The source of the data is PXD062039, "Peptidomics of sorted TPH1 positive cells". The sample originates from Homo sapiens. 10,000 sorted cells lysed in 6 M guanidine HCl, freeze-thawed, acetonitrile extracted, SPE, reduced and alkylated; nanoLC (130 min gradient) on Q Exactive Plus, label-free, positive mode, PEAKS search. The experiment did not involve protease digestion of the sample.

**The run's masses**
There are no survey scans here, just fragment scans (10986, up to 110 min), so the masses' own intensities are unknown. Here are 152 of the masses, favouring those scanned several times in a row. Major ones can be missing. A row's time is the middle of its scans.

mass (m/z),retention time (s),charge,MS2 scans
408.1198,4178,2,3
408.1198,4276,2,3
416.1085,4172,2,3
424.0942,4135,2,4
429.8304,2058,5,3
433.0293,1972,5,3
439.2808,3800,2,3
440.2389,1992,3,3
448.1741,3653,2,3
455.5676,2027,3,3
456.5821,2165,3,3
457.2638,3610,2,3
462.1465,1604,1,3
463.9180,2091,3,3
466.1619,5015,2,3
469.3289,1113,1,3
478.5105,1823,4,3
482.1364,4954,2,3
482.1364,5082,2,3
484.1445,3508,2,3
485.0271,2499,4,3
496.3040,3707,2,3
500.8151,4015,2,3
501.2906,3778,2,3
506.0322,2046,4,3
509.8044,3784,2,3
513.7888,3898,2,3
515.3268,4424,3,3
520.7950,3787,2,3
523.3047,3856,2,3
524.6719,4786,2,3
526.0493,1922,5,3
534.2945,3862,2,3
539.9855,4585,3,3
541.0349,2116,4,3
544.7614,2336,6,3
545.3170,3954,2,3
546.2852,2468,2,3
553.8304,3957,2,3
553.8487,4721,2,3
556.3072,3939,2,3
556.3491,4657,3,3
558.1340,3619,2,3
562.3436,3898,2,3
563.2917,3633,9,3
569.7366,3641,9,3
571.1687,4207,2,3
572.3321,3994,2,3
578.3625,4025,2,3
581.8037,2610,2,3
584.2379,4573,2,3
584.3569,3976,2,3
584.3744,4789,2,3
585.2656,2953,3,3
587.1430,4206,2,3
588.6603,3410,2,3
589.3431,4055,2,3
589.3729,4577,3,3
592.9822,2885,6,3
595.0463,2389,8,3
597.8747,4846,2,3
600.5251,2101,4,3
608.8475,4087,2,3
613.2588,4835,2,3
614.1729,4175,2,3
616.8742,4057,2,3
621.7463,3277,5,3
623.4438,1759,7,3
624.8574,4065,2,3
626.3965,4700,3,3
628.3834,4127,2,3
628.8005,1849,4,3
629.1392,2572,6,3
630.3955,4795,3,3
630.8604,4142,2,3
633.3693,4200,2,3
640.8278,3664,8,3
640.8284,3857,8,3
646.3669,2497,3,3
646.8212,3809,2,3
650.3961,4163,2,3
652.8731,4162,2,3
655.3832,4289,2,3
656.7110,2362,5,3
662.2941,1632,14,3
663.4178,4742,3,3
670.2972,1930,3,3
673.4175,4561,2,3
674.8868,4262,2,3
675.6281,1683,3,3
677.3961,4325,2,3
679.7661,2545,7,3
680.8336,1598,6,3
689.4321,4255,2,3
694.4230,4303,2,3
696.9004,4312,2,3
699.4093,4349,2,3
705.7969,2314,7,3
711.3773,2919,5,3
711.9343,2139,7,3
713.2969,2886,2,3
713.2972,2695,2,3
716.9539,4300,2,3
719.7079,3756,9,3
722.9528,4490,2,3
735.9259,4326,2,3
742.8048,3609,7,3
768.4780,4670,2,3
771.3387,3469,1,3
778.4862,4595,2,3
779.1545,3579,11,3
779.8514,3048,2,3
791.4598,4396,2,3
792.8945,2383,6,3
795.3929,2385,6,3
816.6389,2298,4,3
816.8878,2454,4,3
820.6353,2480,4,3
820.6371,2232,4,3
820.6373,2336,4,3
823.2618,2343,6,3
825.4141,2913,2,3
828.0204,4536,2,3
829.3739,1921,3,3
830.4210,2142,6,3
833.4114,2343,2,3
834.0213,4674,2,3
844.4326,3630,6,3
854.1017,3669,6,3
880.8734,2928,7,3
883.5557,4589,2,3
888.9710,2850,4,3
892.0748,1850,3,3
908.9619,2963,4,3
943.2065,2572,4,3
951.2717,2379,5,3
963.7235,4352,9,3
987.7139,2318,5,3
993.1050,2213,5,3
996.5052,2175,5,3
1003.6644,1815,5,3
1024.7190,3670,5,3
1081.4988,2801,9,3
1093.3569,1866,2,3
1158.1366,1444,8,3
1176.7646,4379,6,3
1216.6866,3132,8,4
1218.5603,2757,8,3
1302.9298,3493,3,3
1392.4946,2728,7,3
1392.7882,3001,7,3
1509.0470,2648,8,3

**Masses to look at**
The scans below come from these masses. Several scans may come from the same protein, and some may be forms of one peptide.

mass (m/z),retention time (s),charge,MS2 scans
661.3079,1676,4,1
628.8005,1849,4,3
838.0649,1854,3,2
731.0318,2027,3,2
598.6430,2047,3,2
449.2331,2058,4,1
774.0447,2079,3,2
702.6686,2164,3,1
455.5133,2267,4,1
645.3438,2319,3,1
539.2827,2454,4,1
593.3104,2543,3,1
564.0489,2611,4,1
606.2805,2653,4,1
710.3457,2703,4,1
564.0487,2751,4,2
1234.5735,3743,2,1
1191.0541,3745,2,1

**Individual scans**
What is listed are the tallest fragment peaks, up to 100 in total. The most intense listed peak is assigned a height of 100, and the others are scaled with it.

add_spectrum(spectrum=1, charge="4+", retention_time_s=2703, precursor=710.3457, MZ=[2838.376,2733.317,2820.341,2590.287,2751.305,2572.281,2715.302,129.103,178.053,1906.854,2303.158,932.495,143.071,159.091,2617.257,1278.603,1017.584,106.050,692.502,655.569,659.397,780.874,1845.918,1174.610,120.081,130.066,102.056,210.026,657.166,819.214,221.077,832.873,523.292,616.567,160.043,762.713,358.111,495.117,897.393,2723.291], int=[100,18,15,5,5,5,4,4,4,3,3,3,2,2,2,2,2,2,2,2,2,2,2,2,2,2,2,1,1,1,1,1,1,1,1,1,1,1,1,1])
Fragment matches:
- b23, 2733.317
- b23-H2O, 2715.302
- y15, 1906.854
- b20, 2303.158
- b9, 932.495
- immonium W, 159.091
- y10, 1278.603
- y1, 106.050
- b6, 659.397
- b14(2+), 780.874
- b16, 1845.918
- b11, 1174.610
- immonium F, 120.081
- immonium E, 102.056
- y2, 221.077
- y13(2+), 832.873
- b10(2+), 523.292
- y14(2+), 897.393
Putative peptide: LFRGGKSGELEQEEERLSKEWEDS
Confidence: good, 90%
Alternatives: none close
Source protein: Chromogranin-A (CHGA, P10645)

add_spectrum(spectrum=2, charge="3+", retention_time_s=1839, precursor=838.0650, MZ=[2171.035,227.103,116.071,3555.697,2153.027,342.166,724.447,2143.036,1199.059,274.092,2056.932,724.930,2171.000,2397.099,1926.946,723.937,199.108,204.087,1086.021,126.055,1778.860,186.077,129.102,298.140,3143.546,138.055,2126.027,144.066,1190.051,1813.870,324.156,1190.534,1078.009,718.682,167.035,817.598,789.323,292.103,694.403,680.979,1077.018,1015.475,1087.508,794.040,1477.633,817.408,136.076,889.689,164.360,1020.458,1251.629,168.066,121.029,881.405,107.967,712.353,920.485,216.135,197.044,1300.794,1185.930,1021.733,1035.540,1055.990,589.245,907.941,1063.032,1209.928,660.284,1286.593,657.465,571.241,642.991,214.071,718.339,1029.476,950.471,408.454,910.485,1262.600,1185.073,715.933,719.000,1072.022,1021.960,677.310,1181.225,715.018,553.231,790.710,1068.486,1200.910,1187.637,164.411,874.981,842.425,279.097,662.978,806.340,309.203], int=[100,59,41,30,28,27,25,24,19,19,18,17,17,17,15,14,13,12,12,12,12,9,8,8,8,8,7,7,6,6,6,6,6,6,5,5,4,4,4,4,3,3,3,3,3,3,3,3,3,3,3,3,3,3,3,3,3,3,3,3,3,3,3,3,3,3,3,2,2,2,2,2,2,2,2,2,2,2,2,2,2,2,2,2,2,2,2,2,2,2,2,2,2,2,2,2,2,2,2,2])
Fragment matches:
- b21, 2171.035
- y2-H2O, 227.103
- y1, 116.071
- b21-H2O, 2153.027
- y3, 342.166
- a21, 2143.036
- b23(2+), 1199.059
- b23, 2397.099
- b21(2+), 1086.021
- b23-H2O(2+), 1190.051
- y3-H2O, 324.156
- b11, 1190.534
- b7, 789.323
- b21-H2O(2+), 1077.018
- b14, 1477.633
- b20-H2O(2+), 1020.458
- y12, 1251.629
- b17(2+), 881.405
- int. SK, 216.135
- y10, 1035.540
- b5, 589.245
- b6, 660.284
- b5-H2O, 571.241
- b20(2+), 1029.476
Putative peptide: EDSKEAEKSGEATDGARPQALPEP
Confidence: good, 90%
Alternatives: none close
Source protein: Chromogranin-A (CHGA, P10645)

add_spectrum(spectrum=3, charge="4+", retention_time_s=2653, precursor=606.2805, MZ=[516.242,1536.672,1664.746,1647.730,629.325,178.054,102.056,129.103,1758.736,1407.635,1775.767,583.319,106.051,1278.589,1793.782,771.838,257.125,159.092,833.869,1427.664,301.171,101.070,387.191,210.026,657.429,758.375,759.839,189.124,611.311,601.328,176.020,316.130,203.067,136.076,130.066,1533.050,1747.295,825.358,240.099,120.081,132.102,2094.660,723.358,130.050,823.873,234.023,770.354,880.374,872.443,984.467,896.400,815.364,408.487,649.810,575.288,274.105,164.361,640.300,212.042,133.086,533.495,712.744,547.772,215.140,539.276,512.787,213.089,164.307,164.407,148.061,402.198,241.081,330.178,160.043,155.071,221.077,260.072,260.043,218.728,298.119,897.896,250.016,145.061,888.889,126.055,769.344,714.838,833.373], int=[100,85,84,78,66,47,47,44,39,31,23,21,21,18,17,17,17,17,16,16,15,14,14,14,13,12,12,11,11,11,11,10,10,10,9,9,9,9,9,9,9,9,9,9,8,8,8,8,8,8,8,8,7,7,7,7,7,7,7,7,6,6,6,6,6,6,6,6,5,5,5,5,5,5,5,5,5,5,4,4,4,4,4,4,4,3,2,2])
Against scan 1, this peptide measures about 416.26 Da lighter. The peaks in common include that scan's y1, y2 and y10. Moved by the same mass: that scan's b9 to 516.242 (b6 here).
Fragment matches:
- b6, 516.242
- y12, 1536.672
- y13, 1664.746
- y13-NH3, 1647.730
- b7, 629.325
- immonium E, 102.056
- y11, 1407.635
- y14-H2O, 1775.767
- y1, 106.051
- y10, 1278.589
- y14, 1793.782
- immonium W, 159.092
- immonium Q, 101.070
- int. SGEL, 387.191
- b8, 758.375
- y12-H2O(2+), 759.839
- b7-H2O, 611.311
- a7, 601.328
- int. EW, 316.130
- y2-H2O, 203.067
- y13-H2O(2+), 823.873
- y7, 880.374
- y9(2+), 575.288
- int. SGE, 274.105
- int. KSGE, 402.198
- b4, 330.178
- y2, 221.077
- int. EW-H2O, 298.119
- int. SG, 145.061
- y14-NH3(2+), 888.889
Putative peptide: GGKSGELEQEEERLSKEWEDS
Confidence: firm, 99%
Alternatives: none close
Source protein: Chromogranin-A (CHGA, P10645)

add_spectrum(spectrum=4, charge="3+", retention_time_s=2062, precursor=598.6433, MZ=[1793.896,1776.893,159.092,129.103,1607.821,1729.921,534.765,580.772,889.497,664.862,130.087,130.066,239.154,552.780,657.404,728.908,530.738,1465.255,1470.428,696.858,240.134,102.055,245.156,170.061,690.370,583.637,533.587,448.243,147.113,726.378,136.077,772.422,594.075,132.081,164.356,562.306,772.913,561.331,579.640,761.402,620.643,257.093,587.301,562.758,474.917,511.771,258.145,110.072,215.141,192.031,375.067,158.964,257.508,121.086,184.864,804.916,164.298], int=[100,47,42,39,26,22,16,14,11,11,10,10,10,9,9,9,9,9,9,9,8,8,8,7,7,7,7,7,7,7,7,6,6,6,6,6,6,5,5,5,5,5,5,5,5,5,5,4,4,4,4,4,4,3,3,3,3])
Fragment matches:
- immonium W, 159.092
- y1-H2O, 129.103
- y14, 1607.821
- y8, 889.497
- y12-CH4SO(2+), 664.862
- y1-NH3, 130.087
- y2-NH3(2+), 130.066
- b9(2+), 552.780
- y12(2+), 696.858
- immonium E, 102.055
- y6, 690.370
- y4, 448.243
- y1, 147.113
- y5, 561.331
- y2-H2O, 258.145
Putative peptide: WSKM[Oxidation]DQLAKELTAEK
Confidence: firm, 98%
Alternatives: none close
Source protein: Chromogranin-A (CHGA, P10645)

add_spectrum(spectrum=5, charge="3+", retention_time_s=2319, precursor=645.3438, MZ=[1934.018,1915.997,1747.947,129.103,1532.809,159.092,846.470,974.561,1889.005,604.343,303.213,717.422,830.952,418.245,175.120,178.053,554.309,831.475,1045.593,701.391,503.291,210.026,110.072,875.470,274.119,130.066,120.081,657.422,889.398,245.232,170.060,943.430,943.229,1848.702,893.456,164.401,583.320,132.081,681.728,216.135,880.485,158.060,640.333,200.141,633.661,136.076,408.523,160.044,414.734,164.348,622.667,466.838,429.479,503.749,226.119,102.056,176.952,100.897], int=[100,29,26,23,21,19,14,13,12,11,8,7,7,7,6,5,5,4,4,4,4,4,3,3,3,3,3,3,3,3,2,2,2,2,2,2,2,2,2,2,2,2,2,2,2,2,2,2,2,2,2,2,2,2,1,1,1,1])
Fragment matches:
- precursor, 1934.018
- y15, 1747.947
- y13, 1532.809
- immonium W, 159.092
- y7, 846.470
- y8, 974.561
- y5, 604.343
- y2, 303.213
- y6, 717.422
- y14(2+), 830.952
- y1, 175.120
- y14(3+), 554.309
- y9, 1045.593
- y12(2+), 701.391
- y4, 503.291
- b2, 274.119
- b8-NH3, 943.430
- y15(3+), 583.320
- y7-H2O(2+), 414.734
- immonium E, 102.056
Putative peptide: WSKMDQLAKELTAEKR
Confidence: firm, 99%
Alternatives: none close
Source protein: Chromogranin-A (CHGA, P10645)

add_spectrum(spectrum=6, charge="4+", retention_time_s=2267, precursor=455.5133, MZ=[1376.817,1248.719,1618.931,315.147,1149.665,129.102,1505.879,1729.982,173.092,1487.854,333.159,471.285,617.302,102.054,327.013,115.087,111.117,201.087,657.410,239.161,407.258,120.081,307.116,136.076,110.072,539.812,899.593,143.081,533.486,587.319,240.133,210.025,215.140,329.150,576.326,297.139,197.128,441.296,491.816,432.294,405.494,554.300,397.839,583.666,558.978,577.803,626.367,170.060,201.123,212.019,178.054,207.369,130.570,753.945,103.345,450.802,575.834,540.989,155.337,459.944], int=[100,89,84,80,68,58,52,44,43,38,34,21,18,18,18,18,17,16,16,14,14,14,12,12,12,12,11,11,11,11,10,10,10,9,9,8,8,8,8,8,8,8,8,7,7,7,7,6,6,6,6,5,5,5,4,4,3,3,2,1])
Fragment matches:
- y12, 1376.817
- y11, 1248.719
- y14, 1618.931
- y10, 1149.665
- y13, 1505.879
- y15-H2O, 1729.982
- a2, 173.092
- y13-H2O, 1487.854
- y8(2+), 471.285
- immonium E, 102.054
- b2, 201.087
- y7(2+), 407.258
- immonium H, 110.072
- y9(2+), 539.812
- y14(4+), 405.494
Putative peptide: AELEKVAHQLQALRRG
Confidence: firm, 99%
Alternatives: none close
Source protein: Chromogranin-A (CHGA, P10645)

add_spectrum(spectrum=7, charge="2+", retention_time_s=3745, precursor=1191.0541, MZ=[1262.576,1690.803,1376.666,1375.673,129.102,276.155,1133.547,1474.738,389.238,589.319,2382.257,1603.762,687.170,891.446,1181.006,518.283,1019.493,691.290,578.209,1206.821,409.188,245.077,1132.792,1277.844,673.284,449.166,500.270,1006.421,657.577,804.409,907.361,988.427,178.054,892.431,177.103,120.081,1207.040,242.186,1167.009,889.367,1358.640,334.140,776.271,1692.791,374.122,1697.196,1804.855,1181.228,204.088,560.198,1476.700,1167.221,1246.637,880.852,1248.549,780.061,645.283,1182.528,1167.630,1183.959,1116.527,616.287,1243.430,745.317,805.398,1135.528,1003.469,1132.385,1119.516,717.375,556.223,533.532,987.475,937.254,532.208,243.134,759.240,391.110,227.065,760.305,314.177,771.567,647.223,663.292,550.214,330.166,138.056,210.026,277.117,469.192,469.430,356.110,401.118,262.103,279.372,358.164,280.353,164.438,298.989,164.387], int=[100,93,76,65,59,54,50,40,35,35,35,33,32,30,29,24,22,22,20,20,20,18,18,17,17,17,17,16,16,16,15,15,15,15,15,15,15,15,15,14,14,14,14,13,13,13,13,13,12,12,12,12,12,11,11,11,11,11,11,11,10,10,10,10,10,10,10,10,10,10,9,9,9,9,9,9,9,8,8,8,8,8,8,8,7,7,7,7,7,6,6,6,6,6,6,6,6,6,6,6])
Fragment matches:
- y11, 1262.576
- y15, 1690.803
- y12+i, 1376.666
- y12, 1375.673
- y2, 276.155
- y10, 1133.547
- y13, 1474.738
- y3, 389.238
- y5, 589.319
- y14, 1603.762
- y8, 891.446
- y4, 518.283
- y9, 1019.493
- b6, 691.290
- b5, 578.209
- int. ED, 245.077
- b6-H2O, 673.284
- b4, 449.166
- y4-H2O, 500.270
- b9, 1006.421
- y7, 804.409
- b8, 907.361
- b9-H2O, 988.427
- a2, 177.103
- immonium F, 120.081
- int. LK, 242.186
- b8-H2O, 889.367
- y12-NH3, 1358.640
- b3, 334.140
- b5-H2O, 560.198
- b11, 1248.549
- precursor-NH3(2+), 1182.528
- y10-NH3, 1116.527
- b10, 1119.516
- y6, 717.375
- int. EL, 243.134
- int. ED-H2O, 227.065
- b7-H2O, 760.305
- a5, 550.214
- int. ELS, 330.166
- int. FE, 277.117
Putative peptide: GFEDELSEVLENQSSQAELKE
Confidence: firm, 99%
Alternatives: none close
Source protein: Chromogranin-A (CHGA, P10645)

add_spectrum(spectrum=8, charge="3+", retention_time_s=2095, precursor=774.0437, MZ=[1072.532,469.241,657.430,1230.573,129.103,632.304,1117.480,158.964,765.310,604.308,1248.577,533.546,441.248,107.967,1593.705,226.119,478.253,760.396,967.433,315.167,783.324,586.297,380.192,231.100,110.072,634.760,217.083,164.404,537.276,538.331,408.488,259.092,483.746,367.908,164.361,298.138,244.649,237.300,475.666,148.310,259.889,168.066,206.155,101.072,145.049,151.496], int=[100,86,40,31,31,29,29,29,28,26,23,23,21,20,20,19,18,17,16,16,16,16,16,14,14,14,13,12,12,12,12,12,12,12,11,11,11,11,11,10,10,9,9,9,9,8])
Fragment matches:
- y10, 1072.532
- y5, 469.241
- b12-H2O, 1230.573
- y6, 632.304
- b11-H2O, 1117.480
- b7-H2O, 765.310
- int. PSQKY, 604.308
- b12, 1248.577
- int. PSQK, 441.248
- int. PQ, 226.119
- y7, 760.396
- y3, 315.167
- b7, 783.324
- int. PGPQ, 380.192
- a2, 231.100
- immonium H, 110.072
- b2, 259.092
- y3-NH3, 298.138
- immonium Q, 101.072
Putative peptide: EEATNTHPPASLPSQKYPGPQA
Confidence: good, 90%
Alternatives: none close
Source protein: Chromogranin-A (CHGA, P10645)

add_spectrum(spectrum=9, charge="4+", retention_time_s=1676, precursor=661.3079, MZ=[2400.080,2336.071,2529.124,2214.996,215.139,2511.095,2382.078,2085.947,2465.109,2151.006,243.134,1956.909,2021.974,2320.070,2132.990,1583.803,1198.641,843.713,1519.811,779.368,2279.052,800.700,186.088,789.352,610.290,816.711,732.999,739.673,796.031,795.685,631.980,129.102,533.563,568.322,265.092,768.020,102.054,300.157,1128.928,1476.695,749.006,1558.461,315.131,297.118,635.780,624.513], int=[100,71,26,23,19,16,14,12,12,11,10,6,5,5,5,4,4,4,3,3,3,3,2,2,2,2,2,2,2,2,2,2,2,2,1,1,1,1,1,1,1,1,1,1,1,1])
Fragment matches:
- y20, 2400.080
- y20-CH4SO, 2336.071
- y21, 2529.124
- y18, 2214.996
- a2, 215.139
- y21-H2O, 2511.095
- y20-H2O, 2382.078
- y17, 2085.947
- y18-CH4SO, 2151.006
- b2, 243.134
- y16, 1956.909
- y13, 1583.803
- y10, 1198.641
- y21(3+), 843.713
- y13-CH4SO, 1519.811
- y19-CH4SO, 2279.052
- y20(3+), 800.700
- int. GQ, 186.088
- immonium E, 102.054
- b3, 300.157
- int. EGQ, 315.131
- int. EGQ-H2O, 297.118
Putative peptide: LEGQEEEEDNRDSSM[Oxidation]KLSFRAR
Confidence: good, 90%
Alternatives: none close
Source protein: Chromogranin-A (CHGA, P10645)

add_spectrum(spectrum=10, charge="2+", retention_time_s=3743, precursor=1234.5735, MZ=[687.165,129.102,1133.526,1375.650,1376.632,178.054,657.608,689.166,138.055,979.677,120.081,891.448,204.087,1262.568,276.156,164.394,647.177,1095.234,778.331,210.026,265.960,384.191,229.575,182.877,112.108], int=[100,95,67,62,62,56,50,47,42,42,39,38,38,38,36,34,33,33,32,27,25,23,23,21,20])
Against scan 7, the neutral mass is about 87.04 Da heavier. Recurring here: scan 7's y2, y8, y10, y11 and y12. Moved by the same mass: that scan's b6 to 778.331 (b7 here).
Fragment matches:
- y10, 1133.526
- y12, 1375.650
- immonium F, 120.081
- y8, 891.448
- y11, 1262.568
- y2, 276.156
- b7, 778.331
Putative peptide: SGFEDELSEVLENQSSQAELKE
Confidence: good, 90%
Alternatives: none close
Source protein: Chromogranin-A (CHGA, P10645)

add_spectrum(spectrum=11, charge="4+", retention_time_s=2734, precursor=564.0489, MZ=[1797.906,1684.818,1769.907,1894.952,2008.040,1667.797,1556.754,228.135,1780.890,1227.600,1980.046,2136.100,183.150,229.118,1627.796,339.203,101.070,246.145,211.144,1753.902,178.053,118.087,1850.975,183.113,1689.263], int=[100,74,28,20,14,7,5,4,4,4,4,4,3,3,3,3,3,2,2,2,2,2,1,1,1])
Fragment matches:
- b16, 1797.906
- b15, 1684.818
- a16, 1769.907
- b17, 1894.952
- b18, 2008.040
- b15-NH3, 1667.797
- b13, 1556.754
- y2-H2O, 228.135
- b16-NH3, 1780.890
- b10, 1227.600
- a18, 1980.046
- b19, 2136.100
- int. LP-CO, 183.150
- y2-NH3, 229.118
- b14, 1627.796
- int. PLQ, 339.203
- immonium Q, 101.070
- y2, 246.145
- int. LP, 211.144
- y1, 118.087
Putative peptide: RGWRPSSREDSLEAGLPLQV
Confidence: good, 90%
Alternatives: none close
Source protein: Chromogranin-A (CHGA, P10645)

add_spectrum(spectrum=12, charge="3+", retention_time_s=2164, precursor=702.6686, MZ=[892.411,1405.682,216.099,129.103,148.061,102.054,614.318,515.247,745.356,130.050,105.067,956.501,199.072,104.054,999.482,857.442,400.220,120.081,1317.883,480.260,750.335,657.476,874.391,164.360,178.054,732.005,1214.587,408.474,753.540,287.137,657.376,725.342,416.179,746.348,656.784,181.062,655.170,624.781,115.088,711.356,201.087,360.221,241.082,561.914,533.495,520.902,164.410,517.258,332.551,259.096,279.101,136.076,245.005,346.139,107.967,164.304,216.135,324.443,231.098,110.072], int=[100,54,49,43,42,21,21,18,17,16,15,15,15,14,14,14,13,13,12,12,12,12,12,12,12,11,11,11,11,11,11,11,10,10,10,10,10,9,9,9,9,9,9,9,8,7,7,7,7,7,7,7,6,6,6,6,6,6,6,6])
Fragment matches:
- y8, 892.411
- b2, 216.099
- y1, 148.061
- immonium E, 102.054
- int. PSSKDV, 614.318
- int. PSSKD, 515.247
- y1-H2O, 130.050
- b9, 956.501
- b2-NH3, 199.072
- immonium M, 104.054
- b8, 857.442
- int. PSSK, 400.220
- y8-H2O, 874.391
- b11, 1214.587
- b3, 287.137
- b4, 416.179
- y2, 279.101
Putative peptide: SQAELKEAVEEPSSKDVME
Confidence: good, 90%
Alternatives: none close
Source protein: Chromogranin-A (CHGA, P10645)

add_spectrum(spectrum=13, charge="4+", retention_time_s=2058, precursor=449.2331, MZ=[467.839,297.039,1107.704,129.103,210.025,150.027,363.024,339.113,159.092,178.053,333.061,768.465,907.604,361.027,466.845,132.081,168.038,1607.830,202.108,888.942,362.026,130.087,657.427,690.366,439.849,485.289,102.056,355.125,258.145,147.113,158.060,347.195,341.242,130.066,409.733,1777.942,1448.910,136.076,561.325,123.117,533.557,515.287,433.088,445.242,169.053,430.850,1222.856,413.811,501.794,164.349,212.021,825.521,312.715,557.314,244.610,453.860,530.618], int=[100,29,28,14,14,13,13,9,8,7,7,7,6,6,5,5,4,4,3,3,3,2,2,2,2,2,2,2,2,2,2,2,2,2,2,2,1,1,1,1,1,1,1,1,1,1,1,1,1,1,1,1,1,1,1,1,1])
Same neutral mass as scan 4, in a different charge state and at about the same time. The peaks in common include scan 4's y1, y5, y6 and y14.
Fragment matches:
- y1-H2O, 129.103
- immonium W, 159.092
- y14, 1607.830
- y1-NH3, 130.087
- y6, 690.366
- immonium E, 102.056
- y2-H2O, 258.145
- y1, 147.113
- y3, 347.195
- y2-NH3(2+), 130.066
- y7(2+), 409.733
- y5, 561.325
- y9(2+), 501.794
- y10-NH3(2+), 557.314
Putative peptide: WSKM[Oxidation]DQLAKELTAEK
Confidence: good, 85%
Alternatives: none close
Source protein: Chromogranin-A (CHGA, P10645)

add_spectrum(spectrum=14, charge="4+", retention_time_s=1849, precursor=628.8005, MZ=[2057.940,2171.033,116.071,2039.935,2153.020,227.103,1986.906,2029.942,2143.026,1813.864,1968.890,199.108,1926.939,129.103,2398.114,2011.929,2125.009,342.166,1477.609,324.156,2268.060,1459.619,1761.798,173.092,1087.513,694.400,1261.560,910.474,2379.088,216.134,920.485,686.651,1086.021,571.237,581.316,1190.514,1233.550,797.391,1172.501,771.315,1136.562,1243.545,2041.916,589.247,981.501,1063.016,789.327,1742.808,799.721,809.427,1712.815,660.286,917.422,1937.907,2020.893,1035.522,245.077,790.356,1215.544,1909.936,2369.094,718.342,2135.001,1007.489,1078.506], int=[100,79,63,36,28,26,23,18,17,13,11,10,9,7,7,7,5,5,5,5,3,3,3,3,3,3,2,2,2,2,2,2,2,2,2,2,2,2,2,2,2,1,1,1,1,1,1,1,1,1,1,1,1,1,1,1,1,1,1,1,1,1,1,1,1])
Same neutral mass as scan 2, in a different charge state and at about the same time. The peaks in common include that scan's b6, b7, b11, b14, b21, b21(2+), y1 and y3.
Fragment matches:
- b20, 2057.940
- b21, 2171.033
- y1, 116.071
- b20-H2O, 2039.935
- b21-H2O, 2153.020
- y2-H2O, 227.103
- b19, 1986.906
- a20, 2029.942
- a21, 2143.026
- b19-H2O, 1968.890
- y3, 342.166
- b14, 1477.609
- y3-H2O, 324.156
- b22, 2268.060
- b14-H2O, 1459.619
- b17, 1761.798
- int. AT, 173.092
- b12, 1261.560
- b23-H2O, 2379.088
- int. SK, 216.134
- b20(3+), 686.651
- b21(2+), 1086.021
- b5-H2O, 571.237
- b11, 1190.514
- b11-H2O, 1172.501
- b7-H2O, 771.315
- b12-H2O, 1243.545
- b5, 589.247
- b7, 789.327
- b23(3+), 799.721
- b6, 660.286
- b8, 917.422
- b2, 245.077
Putative peptide: EDSKEAEKSGEATDGARPQALPEP
Confidence: firm, 99%
Alternatives: none close
Source protein: Chromogranin-A (CHGA, P10645)

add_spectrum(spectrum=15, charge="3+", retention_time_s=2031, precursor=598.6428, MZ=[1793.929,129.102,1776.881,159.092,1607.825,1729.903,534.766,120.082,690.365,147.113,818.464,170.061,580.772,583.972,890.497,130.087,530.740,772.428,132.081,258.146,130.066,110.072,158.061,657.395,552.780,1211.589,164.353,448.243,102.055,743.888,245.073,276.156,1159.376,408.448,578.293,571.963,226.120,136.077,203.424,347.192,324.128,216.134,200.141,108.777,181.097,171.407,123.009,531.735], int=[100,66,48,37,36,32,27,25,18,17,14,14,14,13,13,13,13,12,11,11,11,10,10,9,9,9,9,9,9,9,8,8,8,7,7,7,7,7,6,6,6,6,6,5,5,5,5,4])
The same precursor as scan 4. Shared peaks include scan 4's b9(2+), y1, y4, y6 and y14.
Fragment matches:
- y1-H2O, 129.102
- immonium W, 159.092
- y14, 1607.825
- y6, 690.365
- y1, 147.113
- y7, 818.464
- y1-NH3, 130.087
- y2-H2O, 258.146
- y2-NH3(2+), 130.066
- b9(2+), 552.780
- y4, 448.243
- immonium E, 102.055
- y2, 276.156
- y3, 347.192
- b5-NH3(2+), 324.128
Putative peptide: WSKM[Oxidation]DQLAKELTAEK
Confidence: firm, 98%
Alternatives: none close
Source protein: Chromogranin-A (CHGA, P10645)

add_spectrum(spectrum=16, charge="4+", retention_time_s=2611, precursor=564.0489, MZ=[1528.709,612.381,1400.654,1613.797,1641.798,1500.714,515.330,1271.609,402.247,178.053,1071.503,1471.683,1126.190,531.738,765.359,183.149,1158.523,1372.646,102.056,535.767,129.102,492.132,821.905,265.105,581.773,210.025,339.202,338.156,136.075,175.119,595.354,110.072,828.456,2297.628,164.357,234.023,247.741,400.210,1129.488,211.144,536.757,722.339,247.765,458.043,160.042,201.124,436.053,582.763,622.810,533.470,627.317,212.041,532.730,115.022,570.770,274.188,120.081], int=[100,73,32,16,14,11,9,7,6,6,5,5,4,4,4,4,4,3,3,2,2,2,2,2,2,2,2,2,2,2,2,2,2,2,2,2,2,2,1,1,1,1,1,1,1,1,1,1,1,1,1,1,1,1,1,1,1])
Fragment matches:
- b14, 1528.709
- y5, 612.381
- b12, 1400.654
- a15, 1613.797
- b15, 1641.798
- a14, 1500.714
- y4, 515.330
- b11, 1271.609
- y3, 402.247
- b9, 1071.503
- b13, 1471.683
- int. LP-CO, 183.149
- b10, 1158.523
- immonium E, 102.056
- int. PLQ, 339.202
- y1, 175.119
- y5-NH3, 595.354
- b3, 400.210
- int. LP, 211.144
- int. SL, 201.124
- b10-H2O(2+), 570.770
- y2, 274.188
Putative peptide: GWRPSSREDSLEAGLPLQVR
Confidence: firm, 99%
Alternatives: none close
Source protein: Chromogranin-A (CHGA, P10645)

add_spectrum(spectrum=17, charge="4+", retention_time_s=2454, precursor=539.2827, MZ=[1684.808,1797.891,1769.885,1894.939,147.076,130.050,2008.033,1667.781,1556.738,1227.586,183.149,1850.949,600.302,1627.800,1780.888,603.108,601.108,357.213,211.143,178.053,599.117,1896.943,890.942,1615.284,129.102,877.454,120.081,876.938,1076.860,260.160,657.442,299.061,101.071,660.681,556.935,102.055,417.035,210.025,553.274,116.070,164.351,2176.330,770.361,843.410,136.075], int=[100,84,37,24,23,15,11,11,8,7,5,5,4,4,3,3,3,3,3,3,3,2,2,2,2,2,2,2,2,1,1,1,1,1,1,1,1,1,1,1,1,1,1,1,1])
Against scan 11, the neutral mass is about 99.06 Da lighter. Recurring here: scan 11's b10, b13, b14, b15, b16, b17 and b18. Shifted by that mass: that scan's y2 to 147.076 (y1 here).
Fragment matches:
- b15, 1684.808
- b16, 1797.891
- b17, 1894.939
- y1, 147.076
- y1-NH3, 130.050
- b18, 2008.033
- b15-NH3, 1667.781
- b13, 1556.738
- b10, 1227.586
- int. LP-CO, 183.149
- b14, 1627.800
- b16-NH3, 1780.888
- y3, 357.213
- int. LP, 211.143
- b16-NH3(2+), 890.942
- y2, 260.160
- immonium Q, 101.071
- immonium E, 102.055
- b13-NH3(2+), 770.361
Putative peptide: RGWRPSSREDSLEAGLPLQ
Confidence: good, 90%
Alternatives: none close
Source protein: Chromogranin-A (CHGA, P10645)

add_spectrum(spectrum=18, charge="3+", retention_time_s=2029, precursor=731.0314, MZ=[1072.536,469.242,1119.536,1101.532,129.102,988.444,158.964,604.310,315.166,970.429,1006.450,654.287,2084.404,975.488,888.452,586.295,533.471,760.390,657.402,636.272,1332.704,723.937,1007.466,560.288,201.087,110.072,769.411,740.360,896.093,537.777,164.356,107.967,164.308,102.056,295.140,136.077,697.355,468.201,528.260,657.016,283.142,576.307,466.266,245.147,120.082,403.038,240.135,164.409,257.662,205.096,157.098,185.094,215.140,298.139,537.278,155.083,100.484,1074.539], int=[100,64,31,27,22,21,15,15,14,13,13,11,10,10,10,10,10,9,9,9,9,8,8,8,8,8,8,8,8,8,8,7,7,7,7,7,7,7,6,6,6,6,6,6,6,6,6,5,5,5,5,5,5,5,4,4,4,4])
Compared with scan 8, the neutral mass is about 129.04 Da lighter. Recurring here: that scan's y3, y5, y7 and y10. Shifted by that mass: that scan's b7 to 654.287 (b6 here), b12 to 1119.536 (b11 here).
Fragment matches:
- y10, 1072.536
- y5, 469.242
- b11, 1119.536
- b11-H2O, 1101.532
- b10-H2O, 988.444
- int. PSQKY, 604.310
- y3, 315.166
- b10, 1006.450
- b6, 654.287
- y9, 975.488
- y8, 888.452
- y7, 760.390
- b6-H2O, 636.272
- b2, 201.087
- immonium H, 110.072
- y15(2+), 769.411
- a1, 102.056
- immonium Y, 136.077
- y10-NH3(2+), 528.260
- int. GPQ, 283.142
- int. PPASL, 466.266
- int. PS-CO, 157.098
- int. PS, 185.094
- y3-NH3, 298.139
- int. PG, 155.083
Putative peptide: EATNTHPPASLPSQKYPGPQA
Confidence: good, 90%
Alternatives: none close
Source protein: Chromogranin-A (CHGA, P10645)

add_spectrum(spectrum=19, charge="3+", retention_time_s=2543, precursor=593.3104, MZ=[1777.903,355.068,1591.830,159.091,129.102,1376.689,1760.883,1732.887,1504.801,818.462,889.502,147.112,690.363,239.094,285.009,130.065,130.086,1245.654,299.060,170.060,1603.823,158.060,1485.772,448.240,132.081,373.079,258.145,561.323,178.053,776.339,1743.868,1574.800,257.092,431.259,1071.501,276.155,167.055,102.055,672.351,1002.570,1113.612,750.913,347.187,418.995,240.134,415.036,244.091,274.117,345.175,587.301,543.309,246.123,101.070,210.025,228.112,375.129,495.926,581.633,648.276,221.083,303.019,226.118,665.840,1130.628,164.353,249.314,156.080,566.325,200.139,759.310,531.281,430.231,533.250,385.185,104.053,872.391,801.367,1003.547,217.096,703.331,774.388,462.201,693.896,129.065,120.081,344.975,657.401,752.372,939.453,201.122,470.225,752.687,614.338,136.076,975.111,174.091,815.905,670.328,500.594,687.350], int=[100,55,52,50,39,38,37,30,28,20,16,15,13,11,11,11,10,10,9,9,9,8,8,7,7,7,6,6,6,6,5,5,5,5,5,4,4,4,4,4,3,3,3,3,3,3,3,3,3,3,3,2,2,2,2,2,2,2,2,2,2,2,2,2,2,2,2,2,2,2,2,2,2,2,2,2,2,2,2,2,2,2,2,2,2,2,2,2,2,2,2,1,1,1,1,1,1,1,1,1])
Against scan 13, the neutral mass is about 15.99 Da lighter. The peaks in common include scan 13's y1, y3, y5 and y6. Shifted by that mass: that scan's y14 to 1591.830.
Fragment matches:
- precursor, 1777.903
- y14, 1591.830
- immonium W, 159.091
- y1-H2O, 129.102
- y12, 1376.689
- y13, 1504.801
- y7, 818.462
- y8, 889.502
- y1, 147.112
- y6, 690.363
- y1-NH3, 130.086
- y11, 1245.654
- y4, 448.240
- y2-H2O, 258.145
- y5, 561.323
- b6, 776.339
- y14-NH3, 1574.800
- y2, 276.155
- immonium E, 102.055
- y6-H2O, 672.351
- y9, 1002.570
- y10-NH3, 1113.612
- y3, 347.187
- int. DQ, 244.091
- b2, 274.117
- precursor-H2O(3+), 587.301
- y5-H2O, 543.309
- a2, 246.123
- immonium Q, 101.070
- int. MDQ, 375.129
- b5, 648.276
- b11(2+), 665.840
- y10, 1130.628
- int. AK, 200.139
- b6-NH3, 759.310
- y14(3+), 531.281
- y4-H2O, 430.231
- b4, 533.250
- b3-NH3, 385.185
- immonium M, 104.053
- b7-NH3, 872.391
- int. SKMD, 462.201
- y11-H2O(2+), 614.338
Putative peptide: WSKMDQLAKELTAEK
Confidence: firm, 99%
Alternatives: none close
Source protein: Chromogranin-A (CHGA, P10645)

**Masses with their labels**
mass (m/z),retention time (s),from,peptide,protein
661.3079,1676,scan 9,LEGQEEEEDNRDSSM[Oxidation]KLSFRAR,CHGA
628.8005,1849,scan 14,EDSKEAEKSGEATDGARPQALPEP,CHGA
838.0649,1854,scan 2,EDSKEAEKSGEATDGARPQALPEP,CHGA
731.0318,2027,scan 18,EATNTHPPASLPSQKYPGPQA,CHGA
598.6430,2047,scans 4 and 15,WSKM[Oxidation]DQLAKELTAEK,CHGA
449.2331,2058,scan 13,WSKM[Oxidation]DQLAKELTAEK,CHGA
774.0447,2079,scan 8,EEATNTHPPASLPSQKYPGPQA,CHGA
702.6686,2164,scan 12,SQAELKEAVEEPSSKDVME,CHGA
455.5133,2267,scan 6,AELEKVAHQLQALRRG,CHGA
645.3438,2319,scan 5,WSKMDQLAKELTAEKR,CHGA
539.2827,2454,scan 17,RGWRPSSREDSLEAGLPLQ,CHGA
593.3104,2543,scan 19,WSKMDQLAKELTAEK,CHGA
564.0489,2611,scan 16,GWRPSSREDSLEAGLPLQVR,CHGA
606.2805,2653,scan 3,GGKSGELEQEEERLSKEWEDS,CHGA
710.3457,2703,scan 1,LFRGGKSGELEQEEERLSKEWEDS,CHGA
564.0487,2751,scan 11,RGWRPSSREDSLEAGLPLQV,CHGA
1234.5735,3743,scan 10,SGFEDELSEVLENQSSQAELKE,CHGA
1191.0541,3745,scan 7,GFEDELSEVLENQSSQAELKE,CHGA

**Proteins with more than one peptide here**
- Scans 1, 2, 3, 4, 5, 6, 7, 8, 9, 10, 11, 12, 13, 14, 15, 16, 17, 18 and 19: 15 peptides of Chromogranin-A (CHGA, P10645). These scans cover residues 98-131, 134-157, 178-199, 316-339, 342-379, 392-412 and 442-457 of its 457 residues.